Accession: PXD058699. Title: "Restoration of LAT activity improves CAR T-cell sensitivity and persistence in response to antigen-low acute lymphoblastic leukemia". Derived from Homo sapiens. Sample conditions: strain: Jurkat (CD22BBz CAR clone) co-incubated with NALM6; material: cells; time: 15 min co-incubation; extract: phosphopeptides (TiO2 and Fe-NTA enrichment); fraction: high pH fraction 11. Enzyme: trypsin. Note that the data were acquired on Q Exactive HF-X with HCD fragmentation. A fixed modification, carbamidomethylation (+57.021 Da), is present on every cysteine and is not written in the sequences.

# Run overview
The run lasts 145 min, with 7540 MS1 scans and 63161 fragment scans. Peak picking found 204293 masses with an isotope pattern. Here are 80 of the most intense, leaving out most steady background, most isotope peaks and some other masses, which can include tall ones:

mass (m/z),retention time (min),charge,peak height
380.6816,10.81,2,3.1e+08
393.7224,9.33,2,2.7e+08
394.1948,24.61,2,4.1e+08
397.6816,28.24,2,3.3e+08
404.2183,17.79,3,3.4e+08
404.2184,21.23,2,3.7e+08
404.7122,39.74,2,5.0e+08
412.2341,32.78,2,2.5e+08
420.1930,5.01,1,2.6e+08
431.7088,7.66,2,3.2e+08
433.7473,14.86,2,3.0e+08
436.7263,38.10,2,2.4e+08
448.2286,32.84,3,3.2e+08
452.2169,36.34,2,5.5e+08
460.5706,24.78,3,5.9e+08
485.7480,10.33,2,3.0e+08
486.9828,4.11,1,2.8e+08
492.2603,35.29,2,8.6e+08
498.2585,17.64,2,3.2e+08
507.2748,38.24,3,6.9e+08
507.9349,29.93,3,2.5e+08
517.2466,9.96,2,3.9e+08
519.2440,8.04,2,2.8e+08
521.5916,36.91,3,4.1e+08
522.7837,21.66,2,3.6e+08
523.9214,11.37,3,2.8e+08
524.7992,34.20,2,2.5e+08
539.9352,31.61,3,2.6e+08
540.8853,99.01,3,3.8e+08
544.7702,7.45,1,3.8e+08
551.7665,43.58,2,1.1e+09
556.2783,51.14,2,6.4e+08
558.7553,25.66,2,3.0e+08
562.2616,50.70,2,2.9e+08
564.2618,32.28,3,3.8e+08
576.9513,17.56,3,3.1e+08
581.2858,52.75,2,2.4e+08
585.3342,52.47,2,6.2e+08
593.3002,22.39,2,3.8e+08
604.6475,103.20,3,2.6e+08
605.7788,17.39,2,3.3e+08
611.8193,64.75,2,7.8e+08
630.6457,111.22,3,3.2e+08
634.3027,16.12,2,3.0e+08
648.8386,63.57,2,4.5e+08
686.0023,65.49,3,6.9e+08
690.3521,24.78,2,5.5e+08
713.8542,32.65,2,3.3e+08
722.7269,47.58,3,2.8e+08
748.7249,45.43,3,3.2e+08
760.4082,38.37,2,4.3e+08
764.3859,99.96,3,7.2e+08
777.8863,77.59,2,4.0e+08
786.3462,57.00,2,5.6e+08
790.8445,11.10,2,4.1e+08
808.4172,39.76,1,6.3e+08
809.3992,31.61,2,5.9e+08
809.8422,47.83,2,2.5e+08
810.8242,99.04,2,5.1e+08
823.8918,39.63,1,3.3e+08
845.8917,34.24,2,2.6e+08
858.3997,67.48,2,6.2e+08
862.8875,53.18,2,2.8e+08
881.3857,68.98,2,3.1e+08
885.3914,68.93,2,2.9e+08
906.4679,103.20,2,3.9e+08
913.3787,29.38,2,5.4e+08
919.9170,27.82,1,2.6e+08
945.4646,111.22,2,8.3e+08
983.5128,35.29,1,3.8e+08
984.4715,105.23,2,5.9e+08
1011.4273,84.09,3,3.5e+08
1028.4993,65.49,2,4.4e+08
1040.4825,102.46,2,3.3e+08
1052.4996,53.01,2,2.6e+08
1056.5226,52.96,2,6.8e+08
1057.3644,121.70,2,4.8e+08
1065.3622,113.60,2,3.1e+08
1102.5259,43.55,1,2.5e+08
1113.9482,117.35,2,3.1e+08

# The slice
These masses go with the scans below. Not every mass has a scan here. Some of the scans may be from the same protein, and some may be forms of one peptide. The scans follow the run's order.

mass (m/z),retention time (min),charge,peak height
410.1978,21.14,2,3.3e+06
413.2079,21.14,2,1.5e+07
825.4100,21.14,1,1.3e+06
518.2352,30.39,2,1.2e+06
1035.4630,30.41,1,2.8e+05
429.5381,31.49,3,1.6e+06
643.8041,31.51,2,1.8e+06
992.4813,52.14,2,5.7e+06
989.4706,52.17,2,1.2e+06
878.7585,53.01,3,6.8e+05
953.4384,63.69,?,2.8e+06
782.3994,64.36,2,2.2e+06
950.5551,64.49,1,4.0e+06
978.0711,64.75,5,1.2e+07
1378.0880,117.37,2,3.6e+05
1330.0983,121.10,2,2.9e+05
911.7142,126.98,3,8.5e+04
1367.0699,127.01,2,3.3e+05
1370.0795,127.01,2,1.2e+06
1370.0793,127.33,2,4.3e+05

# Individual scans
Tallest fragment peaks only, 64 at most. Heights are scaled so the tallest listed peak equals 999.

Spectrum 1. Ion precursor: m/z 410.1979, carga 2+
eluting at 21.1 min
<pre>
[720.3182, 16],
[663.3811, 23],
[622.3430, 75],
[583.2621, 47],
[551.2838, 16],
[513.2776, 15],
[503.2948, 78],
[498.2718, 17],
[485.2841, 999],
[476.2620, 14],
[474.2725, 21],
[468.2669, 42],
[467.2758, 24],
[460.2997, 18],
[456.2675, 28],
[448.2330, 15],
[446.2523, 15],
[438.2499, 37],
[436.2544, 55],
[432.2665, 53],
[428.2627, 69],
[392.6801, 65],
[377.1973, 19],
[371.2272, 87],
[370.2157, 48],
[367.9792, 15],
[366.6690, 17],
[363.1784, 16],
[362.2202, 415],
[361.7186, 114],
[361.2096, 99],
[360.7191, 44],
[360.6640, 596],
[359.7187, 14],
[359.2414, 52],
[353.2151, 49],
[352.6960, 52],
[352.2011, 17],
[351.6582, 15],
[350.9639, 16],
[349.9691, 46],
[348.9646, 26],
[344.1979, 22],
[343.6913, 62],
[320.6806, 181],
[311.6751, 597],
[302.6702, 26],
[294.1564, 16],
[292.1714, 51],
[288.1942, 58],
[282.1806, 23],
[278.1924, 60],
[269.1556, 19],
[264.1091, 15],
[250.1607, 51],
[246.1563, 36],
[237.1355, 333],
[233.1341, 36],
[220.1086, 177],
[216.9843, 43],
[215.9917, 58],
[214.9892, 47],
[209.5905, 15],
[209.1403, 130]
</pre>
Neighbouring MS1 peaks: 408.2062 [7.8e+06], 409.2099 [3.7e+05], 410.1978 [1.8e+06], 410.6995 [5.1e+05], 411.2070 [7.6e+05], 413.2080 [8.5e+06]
Candidate peptides:
1. VHGS(ph)LAR [99%]
From: Ubiquitin-like FUBI-ribosomal protein eS30 fusion protein (FAU, P62861)
Peak labels: 485.2841 [y5-H3PO4]; 311.6751 [y6-H3PO4²⁺]; 360.6640 [y6²⁺]; 237.1355 [b2]; 209.1403 [a2]; 361.2096 [p-H3PO4²⁺]; 622.3430 [y6-H3PO4]; 428.2627 [y4-H3PO4]; 359.2414 [y3]; 583.2621 [y5]; 246.1563 [y2]; 363.1784 [b4-H3PO4]; 720.3182 [y6]; 294.1564 [b3]; 351.6582 [y6-H2O²⁺]; 476.2620 [b5-H3PO4]

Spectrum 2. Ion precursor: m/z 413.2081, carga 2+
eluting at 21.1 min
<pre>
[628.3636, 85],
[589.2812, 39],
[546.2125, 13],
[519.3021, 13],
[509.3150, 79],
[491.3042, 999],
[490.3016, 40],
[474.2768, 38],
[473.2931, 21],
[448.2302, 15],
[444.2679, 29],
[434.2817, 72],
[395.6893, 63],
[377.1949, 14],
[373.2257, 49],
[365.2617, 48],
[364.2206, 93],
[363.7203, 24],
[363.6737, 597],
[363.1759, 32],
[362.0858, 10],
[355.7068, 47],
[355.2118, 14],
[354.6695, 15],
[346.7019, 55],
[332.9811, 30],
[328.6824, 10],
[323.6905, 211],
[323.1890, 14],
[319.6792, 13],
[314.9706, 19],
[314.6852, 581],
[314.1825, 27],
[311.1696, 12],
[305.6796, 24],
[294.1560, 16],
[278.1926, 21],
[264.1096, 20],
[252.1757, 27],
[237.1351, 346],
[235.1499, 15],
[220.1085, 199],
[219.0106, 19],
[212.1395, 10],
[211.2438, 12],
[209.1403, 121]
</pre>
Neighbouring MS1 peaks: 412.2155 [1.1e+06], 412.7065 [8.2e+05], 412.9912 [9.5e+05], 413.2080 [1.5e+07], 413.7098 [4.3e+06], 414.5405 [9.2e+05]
Relative to scan 1, the neutral mass is about 6.02 Da heavier. Recurring here: scan 1's b2 and b3. Shifted by that mass, divided by the ion's charge: scan 1's y2 to 252.1757, y3 to 365.2617, y5 to 589.2812, y6²⁺ to 363.6737.
Candidate peptides:
1. VHGS(ph)LAR(+6) [99%]
From: Ubiquitin-like FUBI-ribosomal protein eS30 fusion protein (FAU, P62861)
Peak labels: 491.3042 [y5-H3PO4]; 363.6737 [y6²⁺]; 314.6852 [y6-H3PO4²⁺]; 237.1351 [b2]; 209.1403 [a2]; 364.2206 [p-H3PO4²⁺]; 628.3636 [y6-H3PO4]; 434.2817 [y4-H3PO4]; 365.2617 [y3]; 589.2812 [y5]; 363.1759 [b4-H3PO4]; 252.1757 [y2]; 294.1560 [b3]; 235.1499 [y2-NH3]; 354.6695 [y6-H2O²⁺]; 362.0858 [int HGS(ph)]

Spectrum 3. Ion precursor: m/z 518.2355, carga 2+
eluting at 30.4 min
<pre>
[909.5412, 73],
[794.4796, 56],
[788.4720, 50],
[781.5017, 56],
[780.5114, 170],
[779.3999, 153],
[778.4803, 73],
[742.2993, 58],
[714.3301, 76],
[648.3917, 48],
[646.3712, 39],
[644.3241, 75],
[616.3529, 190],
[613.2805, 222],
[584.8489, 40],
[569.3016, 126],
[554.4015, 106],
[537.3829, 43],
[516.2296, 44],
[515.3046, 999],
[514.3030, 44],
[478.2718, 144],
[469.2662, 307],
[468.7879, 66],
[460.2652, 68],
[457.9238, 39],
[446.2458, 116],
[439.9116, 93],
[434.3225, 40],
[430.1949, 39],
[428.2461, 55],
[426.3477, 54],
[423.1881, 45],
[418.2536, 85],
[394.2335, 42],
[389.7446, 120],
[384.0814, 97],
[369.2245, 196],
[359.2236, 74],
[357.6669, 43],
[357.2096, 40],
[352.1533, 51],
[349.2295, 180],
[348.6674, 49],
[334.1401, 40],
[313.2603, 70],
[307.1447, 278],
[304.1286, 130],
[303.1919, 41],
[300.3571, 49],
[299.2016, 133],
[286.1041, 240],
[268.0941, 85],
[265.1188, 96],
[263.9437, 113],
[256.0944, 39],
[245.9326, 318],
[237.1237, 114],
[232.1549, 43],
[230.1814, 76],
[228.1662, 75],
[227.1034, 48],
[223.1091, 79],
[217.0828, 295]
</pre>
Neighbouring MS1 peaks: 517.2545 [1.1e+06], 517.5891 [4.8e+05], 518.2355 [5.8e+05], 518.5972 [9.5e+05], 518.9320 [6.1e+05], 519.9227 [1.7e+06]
Candidate peptides:
1. ASYTPS(ph)PAR(+6) [99%]
From: Splicing factor ESS-2 homolog (ESS2, Q96DF8)
Peak labels: 515.3046 [y5-H3PO4]; 307.1447 [y5²⁺]; 613.2805 [y5]; 616.3529 [y6-H3PO4]; 349.2295 [y3]; 304.1286 [b3-H2O]; 418.2536 [y4-H3PO4]; 714.3301 [y6]; 352.1533 [int SYT]; 348.6674 [y6-H2O²⁺]; 423.1881 [b4]; 516.2296 [y4]; 357.6669 [y6²⁺]; 334.1401 [int SYT-H2O]; 430.1949 [y7-H2O²⁺]

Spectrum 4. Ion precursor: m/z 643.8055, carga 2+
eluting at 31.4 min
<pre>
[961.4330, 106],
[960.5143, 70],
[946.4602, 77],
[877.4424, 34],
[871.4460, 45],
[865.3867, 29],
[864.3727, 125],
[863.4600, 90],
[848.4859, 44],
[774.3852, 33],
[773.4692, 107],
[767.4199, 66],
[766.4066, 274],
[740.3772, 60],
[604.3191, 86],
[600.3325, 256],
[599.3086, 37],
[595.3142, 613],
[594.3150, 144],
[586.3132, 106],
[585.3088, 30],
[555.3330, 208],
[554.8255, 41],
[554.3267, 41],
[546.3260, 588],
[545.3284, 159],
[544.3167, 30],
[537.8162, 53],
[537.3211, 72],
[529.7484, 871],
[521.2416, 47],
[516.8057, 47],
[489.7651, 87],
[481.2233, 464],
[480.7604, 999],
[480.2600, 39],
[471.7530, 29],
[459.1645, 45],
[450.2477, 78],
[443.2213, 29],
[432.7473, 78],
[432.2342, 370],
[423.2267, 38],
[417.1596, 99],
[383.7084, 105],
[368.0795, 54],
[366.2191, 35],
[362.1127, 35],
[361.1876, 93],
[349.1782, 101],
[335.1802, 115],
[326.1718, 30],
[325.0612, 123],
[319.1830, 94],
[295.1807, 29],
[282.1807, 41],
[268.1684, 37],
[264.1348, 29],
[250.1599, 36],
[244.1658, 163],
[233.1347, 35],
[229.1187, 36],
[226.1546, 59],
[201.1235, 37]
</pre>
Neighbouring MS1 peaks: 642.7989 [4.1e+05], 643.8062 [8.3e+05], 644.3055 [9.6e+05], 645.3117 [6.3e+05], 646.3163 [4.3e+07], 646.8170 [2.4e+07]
Candidate peptides:
1. LDPPPS(ph)PHANR(+6) [99%]
From: Arf-GAP with GTPase, ANK repeat and PH domain-containing protein 1 (AGAP1, Q9UPQ3)
Peak labels: 480.7604 [y9-H3PO4²⁺]; 529.7484 [y9²⁺]; 481.2233 [y8²⁺]; 432.2342 [y8-H3PO4²⁺]; 766.4066 [y7-H3PO4]; 600.3325 [y5]; 864.3727 [y7]; 335.1802 [y6-H3PO4²⁺]; 961.4330 [y8]; 383.7084 [y7-H3PO4²⁺]; 863.4600 [y8-H3PO4]; 960.5143 [y9-H3PO4]; 521.2416 [y9-NH3²⁺]; 459.1645 [int PPPS(ph)]; 423.2267 [b4]; 201.1235 [a2]; 229.1187 [b2]; 362.1127 [int PPS(ph)]; 366.2191 [y3]; 326.1718 [b3]; 295.1807 [y2]

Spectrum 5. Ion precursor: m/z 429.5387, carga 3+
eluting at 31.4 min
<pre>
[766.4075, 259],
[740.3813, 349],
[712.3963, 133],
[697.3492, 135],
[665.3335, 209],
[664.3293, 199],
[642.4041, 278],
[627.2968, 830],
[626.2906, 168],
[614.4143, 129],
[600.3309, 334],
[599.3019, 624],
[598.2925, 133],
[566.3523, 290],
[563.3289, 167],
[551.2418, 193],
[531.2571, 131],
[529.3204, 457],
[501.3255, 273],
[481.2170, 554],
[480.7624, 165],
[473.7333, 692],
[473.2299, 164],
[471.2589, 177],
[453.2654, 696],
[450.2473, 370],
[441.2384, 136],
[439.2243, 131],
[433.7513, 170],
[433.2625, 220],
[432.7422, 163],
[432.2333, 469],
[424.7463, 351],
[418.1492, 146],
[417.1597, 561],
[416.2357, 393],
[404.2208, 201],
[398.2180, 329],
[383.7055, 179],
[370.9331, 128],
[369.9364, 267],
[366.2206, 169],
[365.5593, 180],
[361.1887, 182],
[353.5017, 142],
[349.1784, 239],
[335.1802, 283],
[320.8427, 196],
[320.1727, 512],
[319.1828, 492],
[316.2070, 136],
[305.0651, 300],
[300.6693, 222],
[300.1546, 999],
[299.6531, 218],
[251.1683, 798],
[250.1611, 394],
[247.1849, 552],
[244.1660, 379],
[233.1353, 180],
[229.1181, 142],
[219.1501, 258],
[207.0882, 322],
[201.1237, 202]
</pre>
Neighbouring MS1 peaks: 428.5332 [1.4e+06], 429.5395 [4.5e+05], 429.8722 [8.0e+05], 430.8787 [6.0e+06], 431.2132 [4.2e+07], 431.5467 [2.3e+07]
The same neutral mass as scan 4, in a different charge state and at about the same time. Recurring here: that scan's b2, y3, y5 and y8²⁺.
Candidate peptides:
1. LDPPPS(ph)PHANR(+6) [99%]
From: Arf-GAP with GTPase, ANK repeat and PH domain-containing protein 1 (AGAP1, Q9UPQ3)
Peak labels: 481.2170 [y8²⁺]; 432.2333 [y8-H3PO4²⁺]; 600.3309 [y5]; 335.1802 [y6-H3PO4²⁺]; 766.4075 [y7-H3PO4]; 300.6693 [y5²⁺]; 201.1237 [a2]; 383.7055 [y7-H3PO4²⁺]; 366.2206 [y3]; 480.7624 [y9-H3PO4²⁺]; 229.1181 [b2]; 353.5017 [y9³⁺]

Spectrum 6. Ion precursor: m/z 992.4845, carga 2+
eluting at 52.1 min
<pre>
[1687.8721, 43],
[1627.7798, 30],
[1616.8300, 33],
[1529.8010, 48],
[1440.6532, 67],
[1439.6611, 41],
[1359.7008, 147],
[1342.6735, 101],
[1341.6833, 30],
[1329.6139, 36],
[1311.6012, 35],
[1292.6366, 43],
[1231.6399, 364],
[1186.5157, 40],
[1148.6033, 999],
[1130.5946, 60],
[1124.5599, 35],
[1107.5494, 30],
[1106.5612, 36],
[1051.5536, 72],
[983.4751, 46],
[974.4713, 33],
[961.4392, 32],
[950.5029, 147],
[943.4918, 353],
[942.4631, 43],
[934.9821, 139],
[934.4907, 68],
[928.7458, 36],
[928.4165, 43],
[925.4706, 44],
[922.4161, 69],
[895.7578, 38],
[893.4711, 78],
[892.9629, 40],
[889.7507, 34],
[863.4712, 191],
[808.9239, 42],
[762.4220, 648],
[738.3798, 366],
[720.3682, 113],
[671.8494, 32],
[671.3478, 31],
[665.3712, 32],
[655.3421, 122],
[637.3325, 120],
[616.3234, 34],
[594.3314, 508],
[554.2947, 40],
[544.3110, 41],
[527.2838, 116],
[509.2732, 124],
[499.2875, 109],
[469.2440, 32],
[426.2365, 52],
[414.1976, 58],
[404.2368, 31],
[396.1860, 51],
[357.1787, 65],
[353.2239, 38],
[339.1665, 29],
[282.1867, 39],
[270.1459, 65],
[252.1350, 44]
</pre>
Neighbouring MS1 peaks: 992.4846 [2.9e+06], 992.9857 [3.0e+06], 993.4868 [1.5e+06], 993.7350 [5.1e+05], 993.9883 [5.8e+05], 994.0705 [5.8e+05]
Candidate peptides:
1. TPASGLQT(ph)PTSTPAPGSATR(+6) [99%]
From: Splicing factor ESS-2 homolog (ESS2, Q96DF8)
Peak labels: 1148.6033 [y12]; 762.4220 [y8]; 594.3314 [y6]; 738.3798 [b8-H3PO4]; 1231.6399 [y13-H3PO4]; 943.4918 [p-H3PO4²⁺]; 863.4712 [y9]; 950.5029 [y10]; 1359.7008 [y14-H3PO4]; 509.2732 [b6-H2O]; 655.3421 [b7]; 637.3325 [b7-H2O]; 527.2838 [b6]; 499.2875 [a6]; 893.4711 [y19-H3PO4²⁺ 13C]; 1051.5536 [y11]; 1440.6532 [y14-NH3]; 270.1459 [b3]; 357.1787 [b4]; 1130.5946 [y12-H2O]; 414.1976 [b5]; 426.2365 [int PASGL]; 396.1860 [b5-H2O]; 1529.8010 [y16-H3PO4]; 983.4751 [p-H2O²⁺]; 252.1350 [b3-H2O]; 1687.8721 [y18-H3PO4]; 808.9239 [y17-H3PO4²⁺]; 1439.6611 [y14-H2O]; 554.2947 [int PASGLQ]; 892.9629 [y19-H3PO4²⁺]; 282.1867 [y2]; 353.2239 [y3]; 1329.6139 [y13]; 1311.6012 [y13-H2O]; 1124.5599 [b12-H3PO4]; 616.3234 [y13-H3PO4²⁺]; 1616.8300 [y17-H3PO4]; 665.3712 [y7]; 1627.7798 [y16]; 339.1665 [b4-H2O]

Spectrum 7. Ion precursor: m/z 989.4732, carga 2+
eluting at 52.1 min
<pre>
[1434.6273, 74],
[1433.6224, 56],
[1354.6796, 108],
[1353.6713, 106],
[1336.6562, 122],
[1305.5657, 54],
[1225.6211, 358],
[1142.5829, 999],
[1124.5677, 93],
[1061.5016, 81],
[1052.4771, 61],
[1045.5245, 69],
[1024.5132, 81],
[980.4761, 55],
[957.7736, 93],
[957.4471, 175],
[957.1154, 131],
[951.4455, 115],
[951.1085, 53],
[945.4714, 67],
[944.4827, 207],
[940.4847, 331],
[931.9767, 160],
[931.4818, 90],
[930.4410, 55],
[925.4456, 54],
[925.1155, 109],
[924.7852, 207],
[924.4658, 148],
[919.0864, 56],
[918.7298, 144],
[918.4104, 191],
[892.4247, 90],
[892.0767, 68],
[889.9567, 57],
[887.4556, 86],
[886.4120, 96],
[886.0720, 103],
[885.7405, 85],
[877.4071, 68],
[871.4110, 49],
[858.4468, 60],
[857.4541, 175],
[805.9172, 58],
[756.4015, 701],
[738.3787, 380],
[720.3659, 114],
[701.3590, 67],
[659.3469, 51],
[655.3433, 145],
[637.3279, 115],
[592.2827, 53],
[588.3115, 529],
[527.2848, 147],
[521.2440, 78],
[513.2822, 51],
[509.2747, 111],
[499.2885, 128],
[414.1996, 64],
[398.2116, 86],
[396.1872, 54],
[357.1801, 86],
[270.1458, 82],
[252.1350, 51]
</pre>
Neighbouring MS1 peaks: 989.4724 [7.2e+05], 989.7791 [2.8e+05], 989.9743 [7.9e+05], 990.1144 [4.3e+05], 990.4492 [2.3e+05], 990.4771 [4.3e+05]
Compared with scan 6, this peptide measures about 6.02 Da lighter. Shared peaks include scan 6's b3, b4, b5, b6 and b7. Shifted by that mass: scan 6's y6 to 588.3115, y7 to 659.3469, y8 to 756.4015, y9 to 857.4541, y10 to 944.4827.
Candidate peptides:
1. TPASGLQT(ph)PTSTPAPGSATR [99%]
From: Splicing factor ESS-2 homolog (ESS2, Q96DF8)
Peak labels: 1142.5829 [y12]; 756.4015 [y8]; 588.3115 [y6]; 738.3787 [b8-H3PO4]; 1225.6211 [y13-H3PO4]; 940.4847 [p-H3PO4²⁺]; 944.4827 [y10]; 857.4541 [y9]; 527.2848 [b6]; 655.3433 [b7]; 499.2885 [a6]; 637.3279 [b7-H2O]; 509.2747 [b6-H2O]; 1354.6796 [y14-H3PO4 13C]; 1353.6713 [y14-H3PO4]; 1124.5677 [b12-H3PO4]; 357.1801 [b4]; 270.1458 [b3]; 1434.6273 [y14-NH3]; 1045.5245 [y11]; 414.1996 [b5]; 805.9172 [y17-H3PO4²⁺]; 889.9567 [y19-H3PO4²⁺]; 930.4410 [y19-NH3²⁺]; 396.1872 [b5-H2O]; 252.1350 [b3-H2O]; 659.3469 [y7]

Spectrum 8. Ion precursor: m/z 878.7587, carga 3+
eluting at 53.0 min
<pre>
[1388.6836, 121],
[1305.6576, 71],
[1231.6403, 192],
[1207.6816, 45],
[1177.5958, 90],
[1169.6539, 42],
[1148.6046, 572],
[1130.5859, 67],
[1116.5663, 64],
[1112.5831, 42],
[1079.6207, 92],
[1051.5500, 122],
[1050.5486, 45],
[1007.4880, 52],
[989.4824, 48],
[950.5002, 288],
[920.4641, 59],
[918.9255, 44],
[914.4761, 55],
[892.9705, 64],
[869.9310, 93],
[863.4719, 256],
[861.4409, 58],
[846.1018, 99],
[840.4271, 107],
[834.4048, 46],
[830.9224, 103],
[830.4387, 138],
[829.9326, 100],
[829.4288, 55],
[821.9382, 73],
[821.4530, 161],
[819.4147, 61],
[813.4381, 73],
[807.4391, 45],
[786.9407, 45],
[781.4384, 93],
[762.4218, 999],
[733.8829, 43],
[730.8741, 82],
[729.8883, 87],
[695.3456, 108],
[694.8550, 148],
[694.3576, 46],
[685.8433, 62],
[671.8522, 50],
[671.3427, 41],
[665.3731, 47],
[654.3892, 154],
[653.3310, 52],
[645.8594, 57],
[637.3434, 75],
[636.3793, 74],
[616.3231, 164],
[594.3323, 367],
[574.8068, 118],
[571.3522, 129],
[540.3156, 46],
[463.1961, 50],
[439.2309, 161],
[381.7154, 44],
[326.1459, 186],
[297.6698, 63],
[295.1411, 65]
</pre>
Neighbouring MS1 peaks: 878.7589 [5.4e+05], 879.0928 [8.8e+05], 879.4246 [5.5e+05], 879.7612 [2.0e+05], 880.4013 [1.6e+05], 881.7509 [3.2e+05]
Relative to scan 6, this peptide measures about 650.30 Da heavier. The peaks in common include scan 6's y6, y7, y8, y9, y10, y11 and y12. Moved by the same mass: scan 6's b3 to 920.4641 (b8 here), b4 to 1007.4880 (b9 here), b6 to 1177.5958 (b11 here), b7 to 1305.6576 (b12 here).
Candidate peptides:
1. STHLK(+4)T(ph)PASGLQT(ph)PTSTPAPGSATR(+6) [95%]
From: Splicing factor ESS-2 homolog (ESS2, Q96DF8)
Peak labels: 762.4218 [y8]; 1148.6046 [y12]; 594.3323 [y6]; 950.5002 [y10]; 863.4719 [y9]; 1231.6403 [y13-H3PO4]; 326.1459 [b3]; 616.3231 [y13-H3PO4²⁺]; 439.2309 [b4]; 654.3892 [b6-H3PO4]; 694.8550 [b13-H3PO4²⁺]; 571.3522 [b5]; 1051.5500 [y11]; 1388.6836 [b13-H3PO4]; 574.8068 [y12²⁺]; 846.1018 [p-H3PO4³⁺]; 1079.6207 [b11-H3PO4]; 1177.5958 [b11]; 1305.6576 [b12]; 1130.5859 [y12-H2O]; 892.9705 [y19-H3PO4²⁺]; 297.6698 [y6²⁺]; 920.4641 [b8]; 1007.4880 [b9]; 653.3310 [b12²⁺]; 989.4824 [b9-H2O]; 665.3731 [y7]; 540.3156 [b11-H3PO4²⁺]; 1207.6816 [b12-H3PO4]; 381.7154 [y8²⁺]

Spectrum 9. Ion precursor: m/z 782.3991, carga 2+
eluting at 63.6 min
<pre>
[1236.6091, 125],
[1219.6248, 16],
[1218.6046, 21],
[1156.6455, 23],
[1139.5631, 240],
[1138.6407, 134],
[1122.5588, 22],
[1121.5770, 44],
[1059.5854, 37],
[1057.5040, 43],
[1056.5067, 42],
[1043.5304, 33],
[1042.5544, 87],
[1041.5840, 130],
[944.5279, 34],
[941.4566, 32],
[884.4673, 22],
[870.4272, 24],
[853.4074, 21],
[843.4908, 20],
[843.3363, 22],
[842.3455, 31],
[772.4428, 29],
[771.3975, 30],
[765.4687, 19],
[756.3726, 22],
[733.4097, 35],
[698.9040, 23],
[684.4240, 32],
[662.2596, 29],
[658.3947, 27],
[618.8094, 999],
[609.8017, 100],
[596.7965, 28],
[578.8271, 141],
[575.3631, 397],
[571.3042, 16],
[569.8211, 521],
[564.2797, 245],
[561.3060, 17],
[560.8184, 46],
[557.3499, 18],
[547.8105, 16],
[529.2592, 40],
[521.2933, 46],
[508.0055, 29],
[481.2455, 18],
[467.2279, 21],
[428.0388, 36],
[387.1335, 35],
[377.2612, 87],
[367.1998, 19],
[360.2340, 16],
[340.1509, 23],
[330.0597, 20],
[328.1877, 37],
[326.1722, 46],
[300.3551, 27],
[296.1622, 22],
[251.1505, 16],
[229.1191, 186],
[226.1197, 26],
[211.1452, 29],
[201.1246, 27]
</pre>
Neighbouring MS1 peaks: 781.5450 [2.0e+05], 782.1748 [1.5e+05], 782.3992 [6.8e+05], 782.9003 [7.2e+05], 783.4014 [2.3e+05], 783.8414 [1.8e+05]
Candidate peptides:
1. IDVPPTANT(ph)PTPVR(+6) [98%]
From: Arf-GAP with GTPase, ANK repeat and PH domain-containing protein 1 (AGAP1, Q9UPQ3)
Peak labels: 618.8094 [y11²⁺]; 569.8211 [y11-H3PO4²⁺]; 575.3631 [y5]; 1139.5631 [y10]; 229.1191 [b2]; 1138.6407 [y11-H3PO4]; 1041.5840 [y10-H3PO4]; 1236.6091 [y11]; 609.8017 [y11-H2O²⁺]; 377.2612 [y3]; 521.2933 [y10-H3PO4²⁺]; 328.1877 [b3]; 733.4097 [p-H3PO4²⁺]; 944.5279 [y9-H3PO4]; 941.4566 [y8]; 772.4428 [y7-H3PO4]; 662.2596 [int PPTANT(ph)]; 201.1246 [a2]; 658.3947 [y6-H3PO4]; 870.4272 [y7]; 756.3726 [y6]; 296.1622 [int PPT]; 1218.6046 [y11-H2O]; 367.1998 [int PPTA]; 481.2455 [int PPTAN]; 557.3499 [y5-H2O]; 360.2340 [y3-NH3]

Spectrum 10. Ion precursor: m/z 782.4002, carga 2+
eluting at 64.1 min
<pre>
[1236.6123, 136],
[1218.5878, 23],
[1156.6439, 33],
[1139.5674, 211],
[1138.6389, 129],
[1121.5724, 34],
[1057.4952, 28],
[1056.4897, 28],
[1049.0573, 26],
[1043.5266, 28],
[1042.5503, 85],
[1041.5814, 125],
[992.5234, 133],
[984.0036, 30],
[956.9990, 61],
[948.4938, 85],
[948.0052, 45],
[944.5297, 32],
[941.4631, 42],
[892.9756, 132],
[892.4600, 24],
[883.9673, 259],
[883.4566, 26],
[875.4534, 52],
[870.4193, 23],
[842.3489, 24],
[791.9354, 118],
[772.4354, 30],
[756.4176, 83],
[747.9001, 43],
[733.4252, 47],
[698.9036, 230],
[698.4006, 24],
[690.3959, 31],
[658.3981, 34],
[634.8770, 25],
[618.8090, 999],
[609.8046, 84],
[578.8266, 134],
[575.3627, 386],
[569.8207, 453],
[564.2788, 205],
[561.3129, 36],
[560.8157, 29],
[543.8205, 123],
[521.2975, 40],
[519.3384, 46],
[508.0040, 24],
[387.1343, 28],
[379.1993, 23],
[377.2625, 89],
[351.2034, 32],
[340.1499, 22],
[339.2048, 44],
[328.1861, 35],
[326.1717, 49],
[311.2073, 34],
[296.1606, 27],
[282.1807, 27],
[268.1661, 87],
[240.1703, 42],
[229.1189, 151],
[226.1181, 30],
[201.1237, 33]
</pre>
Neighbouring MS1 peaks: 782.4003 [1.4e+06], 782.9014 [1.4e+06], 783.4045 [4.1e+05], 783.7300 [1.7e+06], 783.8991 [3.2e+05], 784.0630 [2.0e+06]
The same precursor as scan 9 and at about the same time. Shared peaks include scan 9's b3, y3, y5, y7, y8, y10, y11 and y11²⁺.
Candidate peptides:
1. IDVPPTANT(ph)PTPVR(+6) [99%]
From: Arf-GAP with GTPase, ANK repeat and PH domain-containing protein 1 (AGAP1, Q9UPQ3)
Peak labels: 618.8090 [y11²⁺]; 569.8207 [y11-H3PO4²⁺]; 575.3627 [y5]; 1139.5674 [y10]; 229.1189 [b2]; 1236.6123 [y11]; 1138.6389 [y11-H3PO4]; 1041.5814 [y10-H3PO4]; 377.2625 [y3]; 609.8046 [y11-H2O²⁺]; 941.4631 [y8]; 521.2975 [y10-H3PO4²⁺]; 328.1861 [b3]; 658.3981 [y6-H3PO4]; 201.1237 [a2]; 944.5297 [y9-H3PO4]; 772.4354 [y7-H3PO4]; 296.1606 [int PPT]; 870.4193 [y7]

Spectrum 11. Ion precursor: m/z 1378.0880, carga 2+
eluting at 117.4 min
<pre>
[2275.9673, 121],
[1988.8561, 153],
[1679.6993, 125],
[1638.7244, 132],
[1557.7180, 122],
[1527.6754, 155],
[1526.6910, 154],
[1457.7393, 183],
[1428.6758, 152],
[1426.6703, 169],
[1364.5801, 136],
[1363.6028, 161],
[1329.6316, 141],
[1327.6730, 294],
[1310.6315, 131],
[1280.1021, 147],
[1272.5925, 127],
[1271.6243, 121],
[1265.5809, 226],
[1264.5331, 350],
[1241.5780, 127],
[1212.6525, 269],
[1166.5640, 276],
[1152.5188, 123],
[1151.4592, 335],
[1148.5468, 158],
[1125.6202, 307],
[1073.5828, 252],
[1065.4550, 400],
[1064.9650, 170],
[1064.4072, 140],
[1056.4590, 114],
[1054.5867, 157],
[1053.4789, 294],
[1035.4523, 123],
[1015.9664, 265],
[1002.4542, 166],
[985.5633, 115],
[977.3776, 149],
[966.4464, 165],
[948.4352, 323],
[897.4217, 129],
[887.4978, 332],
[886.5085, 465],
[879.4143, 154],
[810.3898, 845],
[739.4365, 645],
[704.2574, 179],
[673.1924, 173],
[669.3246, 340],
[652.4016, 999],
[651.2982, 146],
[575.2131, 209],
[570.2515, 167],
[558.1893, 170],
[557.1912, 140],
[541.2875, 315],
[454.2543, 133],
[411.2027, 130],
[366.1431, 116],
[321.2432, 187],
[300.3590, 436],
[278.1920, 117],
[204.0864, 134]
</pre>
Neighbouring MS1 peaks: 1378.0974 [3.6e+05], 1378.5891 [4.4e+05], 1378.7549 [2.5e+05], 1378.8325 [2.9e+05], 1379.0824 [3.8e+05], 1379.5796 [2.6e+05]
Candidate peptides:
1. S(ph)ESGGLGVSM(ox)VEYVLSSS(ph)PGDSCLR(+6) [55%]
2. S(ph)ESGGLGVSM(ox)VEYVLSS(ph)SPGDSCLR(+6) [20%]
3. SES(ph)GGLGVSM(ox)VEYVLSSS(ph)PGDSCLR(+6) [10%]
The site of the modification is ambiguous.
From: Pumilio homolog 1 (PUM1, Q14671)
Peak labels under the best match: 810.3898 [y7]; 1264.5331 [y11]; 669.3246 [b8-H3PO4]; 1151.4592 [y10]; 541.2875 [y4]; 1053.4789 [y10-H3PO4]; 1166.5640 [y11-H3PO4]; 570.2515 [b7-H3PO4]; 1002.4542 [b11-H3PO4]; 966.4464 [y9-H3PO4]; 1363.6028 [y12]; 879.4143 [y8-H3PO4]; 1526.6910 [y13]; 1988.8561 [y17]; 1428.6758 [y13-H3PO4]; 977.3776 [y8]; 1064.4072 [y9]; 454.2543 [y3]; 1035.4523 [y18-H2O²⁺]; 1557.7180 [y14-H3PO4]

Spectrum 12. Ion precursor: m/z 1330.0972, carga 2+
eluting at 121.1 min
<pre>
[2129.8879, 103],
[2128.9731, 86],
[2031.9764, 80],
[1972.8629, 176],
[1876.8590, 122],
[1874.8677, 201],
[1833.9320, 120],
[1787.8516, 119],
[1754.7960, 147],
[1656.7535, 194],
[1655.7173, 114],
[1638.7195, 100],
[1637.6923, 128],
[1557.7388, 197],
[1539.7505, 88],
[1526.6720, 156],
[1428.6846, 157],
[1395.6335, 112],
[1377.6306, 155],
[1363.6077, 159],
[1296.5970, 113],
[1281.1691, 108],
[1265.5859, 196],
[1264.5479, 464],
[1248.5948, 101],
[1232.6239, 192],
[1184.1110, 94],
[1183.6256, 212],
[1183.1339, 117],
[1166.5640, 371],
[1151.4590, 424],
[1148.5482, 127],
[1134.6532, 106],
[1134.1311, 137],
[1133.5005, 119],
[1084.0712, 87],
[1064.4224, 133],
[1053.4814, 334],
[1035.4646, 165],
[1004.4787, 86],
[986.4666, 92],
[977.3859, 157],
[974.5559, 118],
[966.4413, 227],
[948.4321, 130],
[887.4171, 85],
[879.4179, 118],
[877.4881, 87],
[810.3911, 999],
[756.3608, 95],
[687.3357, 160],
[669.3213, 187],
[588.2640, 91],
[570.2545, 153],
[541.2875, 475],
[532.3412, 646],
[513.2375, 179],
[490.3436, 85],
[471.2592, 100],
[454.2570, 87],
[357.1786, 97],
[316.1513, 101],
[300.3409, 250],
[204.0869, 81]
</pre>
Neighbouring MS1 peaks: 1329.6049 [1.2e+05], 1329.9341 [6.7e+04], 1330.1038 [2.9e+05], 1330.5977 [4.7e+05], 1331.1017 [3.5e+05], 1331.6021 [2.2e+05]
Candidate peptides:
1. SESGGLGVSMVEYVLSSS(ph)PGDSCLR(+6) [98%]
From: Pumilio homolog 1 (PUM1, Q14671)
Peak labels: 810.3911 [y7]; 541.2875 [y4]; 1264.5479 [y11]; 1151.4590 [y10]; 1166.5640 [y11-H3PO4]; 1053.4814 [y10-H3PO4]; 966.4413 [y9-H3PO4]; 1874.8677 [y17-H3PO4]; 1557.7388 [y14-H3PO4]; 669.3213 [b8-H2O]; 513.2375 [b6-H2O]; 1972.8629 [y17]; 687.3357 [b8]; 1363.6077 [y12]; 1428.6846 [y13-H3PO4]; 977.3859 [y8]; 1526.6720 [y13]; 1377.6306 [b14-H2O]; 570.2545 [b7-H2O]; 1754.7960 [y15]; 1064.4224 [y9]; 1637.6923 [y14-H2O]; 1787.8516 [y16-H3PO4]; 879.4179 [y8-H3PO4]; 1655.7173 [y14]; 1296.5970 [b13]; 1395.6335 [b14]; 756.3608 [b9-H2O]; 986.4666 [b11-H2O]; 588.2640 [b7]; 454.2570 [y3]; 1004.4787 [b11]; 2128.9731 [y19]

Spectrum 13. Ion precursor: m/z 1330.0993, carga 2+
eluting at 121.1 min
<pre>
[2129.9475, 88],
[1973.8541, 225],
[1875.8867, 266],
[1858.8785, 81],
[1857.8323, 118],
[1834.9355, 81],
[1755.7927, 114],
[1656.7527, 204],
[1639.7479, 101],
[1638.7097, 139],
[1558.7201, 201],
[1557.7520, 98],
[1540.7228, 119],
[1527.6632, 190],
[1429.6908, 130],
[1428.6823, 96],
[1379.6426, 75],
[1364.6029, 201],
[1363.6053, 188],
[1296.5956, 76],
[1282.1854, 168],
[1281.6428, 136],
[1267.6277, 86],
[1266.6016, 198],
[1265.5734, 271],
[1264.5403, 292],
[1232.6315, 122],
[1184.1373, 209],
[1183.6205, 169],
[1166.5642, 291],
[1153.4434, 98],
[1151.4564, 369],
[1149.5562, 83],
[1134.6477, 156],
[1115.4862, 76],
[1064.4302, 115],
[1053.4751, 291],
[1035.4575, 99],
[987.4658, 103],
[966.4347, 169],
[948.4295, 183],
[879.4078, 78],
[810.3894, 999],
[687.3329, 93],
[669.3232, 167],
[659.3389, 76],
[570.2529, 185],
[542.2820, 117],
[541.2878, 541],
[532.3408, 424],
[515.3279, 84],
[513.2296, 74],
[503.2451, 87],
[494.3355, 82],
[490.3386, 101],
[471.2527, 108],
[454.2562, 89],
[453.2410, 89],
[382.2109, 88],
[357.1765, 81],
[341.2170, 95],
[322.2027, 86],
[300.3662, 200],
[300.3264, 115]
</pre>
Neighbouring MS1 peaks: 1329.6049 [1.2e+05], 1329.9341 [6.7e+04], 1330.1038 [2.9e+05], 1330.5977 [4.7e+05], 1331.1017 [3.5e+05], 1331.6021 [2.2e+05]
Same precursor as scan 12 and at about the same time. Shared peaks include that scan's b13, y3, y4, y7, y9, y10, y11 and y12.
Candidate peptides:
1. SESGGLGVSMVEYVLSSS(ph)PGDSCLR(+6) [98%]
From: Pumilio homolog 1 (PUM1, Q14671)
Peak labels: 810.3894 [y7]; 541.2878 [y4]; 1151.4564 [y10]; 1264.5403 [y11]; 1166.5642 [y11-H3PO4]; 1053.4751 [y10-H3PO4]; 1364.6029 [y12 13C]; 1363.6053 [y12]; 570.2529 [b7-H2O]; 966.4347 [y9-H3PO4]; 669.3232 [b8-H2O]; 1638.7097 [y14-NH3]; 1429.6908 [y13-H3PO4 13C]; 1064.4302 [y9]; 987.4658 [y18-H3PO4²⁺]; 1557.7520 [y14-H3PO4]; 1428.6823 [y13-H3PO4]; 687.3329 [b8]; 454.2562 [y3]; 879.4078 [y8-H3PO4]; 1296.5956 [b13]; 659.3389 [a8]; 513.2296 [b6-H2O]

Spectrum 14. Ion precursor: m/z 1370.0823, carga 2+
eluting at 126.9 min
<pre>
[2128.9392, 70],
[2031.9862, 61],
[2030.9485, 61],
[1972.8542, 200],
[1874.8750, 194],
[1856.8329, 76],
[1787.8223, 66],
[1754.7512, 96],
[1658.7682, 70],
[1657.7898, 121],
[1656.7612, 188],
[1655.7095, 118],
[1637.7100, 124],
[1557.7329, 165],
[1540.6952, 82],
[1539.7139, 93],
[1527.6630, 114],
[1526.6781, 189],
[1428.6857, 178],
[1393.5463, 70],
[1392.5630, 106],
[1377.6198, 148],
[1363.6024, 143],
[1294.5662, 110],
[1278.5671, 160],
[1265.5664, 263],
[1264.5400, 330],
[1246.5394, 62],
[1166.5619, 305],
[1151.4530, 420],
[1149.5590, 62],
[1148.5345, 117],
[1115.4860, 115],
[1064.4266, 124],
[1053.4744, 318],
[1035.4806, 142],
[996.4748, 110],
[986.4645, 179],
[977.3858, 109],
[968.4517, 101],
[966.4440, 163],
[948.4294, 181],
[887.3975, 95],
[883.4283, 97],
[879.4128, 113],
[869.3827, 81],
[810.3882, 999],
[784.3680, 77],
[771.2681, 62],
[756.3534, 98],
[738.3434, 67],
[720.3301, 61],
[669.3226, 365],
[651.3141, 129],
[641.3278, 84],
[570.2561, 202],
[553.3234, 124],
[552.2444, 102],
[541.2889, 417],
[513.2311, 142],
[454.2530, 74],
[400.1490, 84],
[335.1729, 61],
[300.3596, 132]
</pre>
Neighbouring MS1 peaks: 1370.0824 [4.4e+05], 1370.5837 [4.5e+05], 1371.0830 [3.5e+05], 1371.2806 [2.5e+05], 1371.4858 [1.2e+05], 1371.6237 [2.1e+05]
Against scan 13, this peptide measures about 79.97 Da heavier. Recurring here: that scan's y3, y4, y7, y9, y10, y11 and y12.
Candidate peptides:
1. S(ph)ESGGLGVSMVEYVLSSS(ph)PGDSCLR(+6) [75%]
2. SES(ph)GGLGVSMVEYVLSSS(ph)PGDSCLR(+6) [25%]
The site of the modification is ambiguous.
From: Pumilio homolog 1 (PUM1, Q14671)
Peak labels under the best match: 810.3882 [y7]; 1151.4530 [y10]; 541.2889 [y4]; 669.3226 [b8-H3PO4]; 1264.5400 [y11]; 1053.4744 [y10-H3PO4]; 1166.5619 [y11-H3PO4]; 570.2561 [b7-H3PO4]; 1972.8542 [y17]; 1874.8750 [y17-H3PO4]; 1526.6781 [y13]; 986.4645 [b11-H3PO4]; 1428.6857 [y13-H3PO4]; 1557.7329 [y14-H3PO4]; 966.4440 [y9-H3PO4]; 1278.5671 [b13-H3PO4]; 1363.6024 [y12]; 513.2311 [b6-H3PO4]; 1637.7100 [y14-H2O]; 1064.4266 [y9]; 1655.7095 [y14]; 879.4128 [y8-H3PO4]; 977.3858 [y8]; 756.3534 [b9-H3PO4]; 887.3975 [b10-H3PO4]; 400.1490 [b5-H3PO4]; 869.3827 [y15-NH3²⁺]; 454.2530 [y3]; 2128.9392 [y19]; 2030.9485 [y19-H3PO4]

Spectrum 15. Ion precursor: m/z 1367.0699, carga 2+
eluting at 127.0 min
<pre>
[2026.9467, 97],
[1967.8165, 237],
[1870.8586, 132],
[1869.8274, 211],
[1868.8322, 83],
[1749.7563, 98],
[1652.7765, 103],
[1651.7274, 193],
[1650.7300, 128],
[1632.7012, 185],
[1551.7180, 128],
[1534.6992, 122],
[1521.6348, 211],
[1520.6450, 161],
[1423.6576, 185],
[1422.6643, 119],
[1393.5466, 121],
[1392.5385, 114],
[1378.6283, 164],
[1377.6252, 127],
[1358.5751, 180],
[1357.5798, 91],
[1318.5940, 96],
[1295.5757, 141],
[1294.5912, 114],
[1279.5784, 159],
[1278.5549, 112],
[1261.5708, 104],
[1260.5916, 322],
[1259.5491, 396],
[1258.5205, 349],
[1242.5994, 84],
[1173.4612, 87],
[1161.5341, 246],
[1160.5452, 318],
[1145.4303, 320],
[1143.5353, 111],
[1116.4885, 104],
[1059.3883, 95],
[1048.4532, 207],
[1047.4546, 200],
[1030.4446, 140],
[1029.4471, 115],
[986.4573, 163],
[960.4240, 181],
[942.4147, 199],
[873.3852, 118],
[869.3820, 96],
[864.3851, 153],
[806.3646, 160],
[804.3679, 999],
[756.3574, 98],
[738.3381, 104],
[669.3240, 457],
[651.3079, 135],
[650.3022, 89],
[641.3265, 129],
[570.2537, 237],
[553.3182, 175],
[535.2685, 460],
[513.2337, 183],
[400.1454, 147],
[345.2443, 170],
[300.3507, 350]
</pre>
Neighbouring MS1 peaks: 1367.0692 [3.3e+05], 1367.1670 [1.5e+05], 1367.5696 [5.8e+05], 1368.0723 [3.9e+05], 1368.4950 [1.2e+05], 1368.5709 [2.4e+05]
Candidate peptides:
1. S(ph)ESGGLGVSMVEYVLSSS(ph)PGDSCLR [85%]
2. SES(ph)GGLGVSMVEYVLSSS(ph)PGDSCLR [10%]
The site of the modification is ambiguous.
From: Pumilio homolog 1 (PUM1, Q14671)
Peak labels under the best match: 804.3679 [y7]; 535.2685 [y4]; 669.3240 [b8-H3PO4]; 1258.5205 [y11]; 1145.4303 [y10]; 1160.5452 [y11-H3PO4]; 570.2537 [b7-H3PO4]; 1048.4532 [y10-H3PO4 13C]; 1047.4546 [y10-H3PO4]; 1423.6576 [y13-H3PO4 13C]; 513.2337 [b6-H3PO4]; 960.4240 [y9-H3PO4]; 1358.5751 [p-NH3²⁺]; 1378.6283 [b14-H3PO4 13C]; 986.4573 [b11-H3PO4]; 1520.6450 [y13]; 400.1454 [b5-H3PO4]; 1551.7180 [y14-H3PO4]; 1377.6252 [b14-H3PO4]; 1422.6643 [y13-H3PO4]; 873.3852 [y8-H3PO4]; 1278.5549 [b13-H3PO4]; 756.3574 [b9-H3PO4]; 1357.5798 [y12]; 650.3022 [y5]; 1868.8322 [y17-H3PO4]

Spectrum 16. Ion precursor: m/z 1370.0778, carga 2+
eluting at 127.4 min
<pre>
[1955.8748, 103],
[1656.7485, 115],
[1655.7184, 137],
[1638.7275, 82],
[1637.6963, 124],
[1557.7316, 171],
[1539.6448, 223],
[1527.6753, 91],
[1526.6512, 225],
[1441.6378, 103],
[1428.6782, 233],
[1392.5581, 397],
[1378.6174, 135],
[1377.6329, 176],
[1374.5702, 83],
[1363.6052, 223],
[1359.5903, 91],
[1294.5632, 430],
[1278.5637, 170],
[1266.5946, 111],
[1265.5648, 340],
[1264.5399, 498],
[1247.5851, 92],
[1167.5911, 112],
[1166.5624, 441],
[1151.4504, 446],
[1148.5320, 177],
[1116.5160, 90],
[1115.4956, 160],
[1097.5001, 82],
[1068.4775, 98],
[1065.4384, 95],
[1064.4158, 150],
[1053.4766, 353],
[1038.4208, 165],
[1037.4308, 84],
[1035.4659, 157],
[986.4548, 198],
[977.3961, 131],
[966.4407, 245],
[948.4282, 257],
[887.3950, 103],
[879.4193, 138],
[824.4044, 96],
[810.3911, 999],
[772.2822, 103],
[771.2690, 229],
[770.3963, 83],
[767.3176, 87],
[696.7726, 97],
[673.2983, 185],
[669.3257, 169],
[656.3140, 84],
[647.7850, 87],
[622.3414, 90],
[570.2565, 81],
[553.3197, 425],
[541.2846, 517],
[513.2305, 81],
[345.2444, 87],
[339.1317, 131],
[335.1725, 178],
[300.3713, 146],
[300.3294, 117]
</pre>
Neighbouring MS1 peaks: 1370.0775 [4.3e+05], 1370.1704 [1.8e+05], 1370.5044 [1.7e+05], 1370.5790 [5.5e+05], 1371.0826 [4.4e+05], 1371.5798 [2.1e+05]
Compared with scan 13, this peptide measures about 79.96 Da heavier. The peaks in common include that scan's y4, y7, y9, y10, y11 and y12.
Candidate peptides:
1. S(ph)ESGGLGVSMVEYVLSSS(ph)PGDSCLR(+6) [80%]
2. SES(ph)GGLGVSMVEYVLSSS(ph)PGDSCLR(+6) [10%]
3. SESGGLGVS(ph)MVEYVLSSS(ph)PGDSCLR(+6) [5%]
The site of the modification is ambiguous.
From: Pumilio homolog 1 (PUM1, Q14671)
Peak labels under the best match: 810.3911 [y7]; 541.2846 [y4]; 1264.5399 [y11]; 1151.4504 [y10]; 1166.5624 [y11-H3PO4]; 1053.4766 [y10-H3PO4]; 966.4407 [y9-H3PO4]; 1428.6782 [y13-H3PO4]; 1526.6512 [y13]; 1363.6052 [y12]; 986.4548 [b11-H3PO4]; 673.2983 [y12-H2O²⁺]; 1377.6329 [b14-H3PO4]; 1557.7316 [y14-H3PO4]; 1278.5637 [b13-H3PO4]; 669.3257 [b8-H3PO4]; 1115.4956 [b12-H3PO4]; 1064.4158 [y9]; 879.4193 [y8-H3PO4]; 1655.7184 [y14]; 977.3961 [y8]; 1637.6963 [y14-H2O]; 887.3950 [b10-H3PO4]; 656.3140 [y5]; 513.2305 [b6-H3PO4]; 570.2565 [b7-H3PO4]

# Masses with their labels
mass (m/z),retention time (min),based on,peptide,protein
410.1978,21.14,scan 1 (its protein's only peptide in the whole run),VHGS(ph)LAR,FAU (rests on one peptide)
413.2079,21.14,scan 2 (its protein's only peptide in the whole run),VHGS(ph)LAR(+6),FAU (rests on one peptide)
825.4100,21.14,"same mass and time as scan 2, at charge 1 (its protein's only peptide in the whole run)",VHGS(ph)LAR(+6),FAU (rests on one peptide)
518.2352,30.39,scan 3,ASYTPS(ph)PAR(+6),ESS2
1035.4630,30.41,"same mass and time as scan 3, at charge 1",ASYTPS(ph)PAR(+6),ESS2
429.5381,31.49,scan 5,LDPPPS(ph)PHANR(+6),AGAP1
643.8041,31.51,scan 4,LDPPPS(ph)PHANR(+6),AGAP1
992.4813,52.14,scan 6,TPASGLQT(ph)PTSTPAPGSATR(+6),ESS2
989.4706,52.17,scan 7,TPASGLQT(ph)PTSTPAPGSATR,ESS2
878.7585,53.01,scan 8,STHLK(+4)T(ph)PASGLQT(ph)PTSTPAPGSATR(+6),ESS2
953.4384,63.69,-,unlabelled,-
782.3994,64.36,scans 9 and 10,IDVPPTANT(ph)PTPVR(+6),AGAP1
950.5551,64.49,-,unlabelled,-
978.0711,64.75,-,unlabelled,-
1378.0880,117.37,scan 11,S(ph)ESGGLGVSM(ox)VEYVLSSS(ph)PGDSCLR(+6) (site uncertain),PUM1
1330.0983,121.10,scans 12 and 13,SESGGLGVSMVEYVLSSS(ph)PGDSCLR(+6),PUM1
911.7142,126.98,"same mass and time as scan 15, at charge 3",S(ph)ESGGLGVSMVEYVLSSS(ph)PGDSCLR (site uncertain),PUM1
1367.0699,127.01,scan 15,S(ph)ESGGLGVSMVEYVLSSS(ph)PGDSCLR (site uncertain),PUM1
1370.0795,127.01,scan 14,S(ph)ESGGLGVSMVEYVLSSS(ph)PGDSCLR(+6) (site uncertain),PUM1
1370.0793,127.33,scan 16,S(ph)ESGGLGVSMVEYVLSSS(ph)PGDSCLR(+6) (site uncertain),PUM1

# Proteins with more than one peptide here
- Scans 3, 6, 7 and 8: 3 peptides of Splicing factor ESS-2 homolog (ESS2, Q96DF8). These scans cover residues 416-449 of its 476 residues.
- Scans 4, 5, 9 and 10: 2 peptides of Arf-GAP with GTPase, ANK repeat and PH domain-containing protein 1 (AGAP1, Q9UPQ3). These scans cover residues 295-308 and 516-526 of its 857 residues.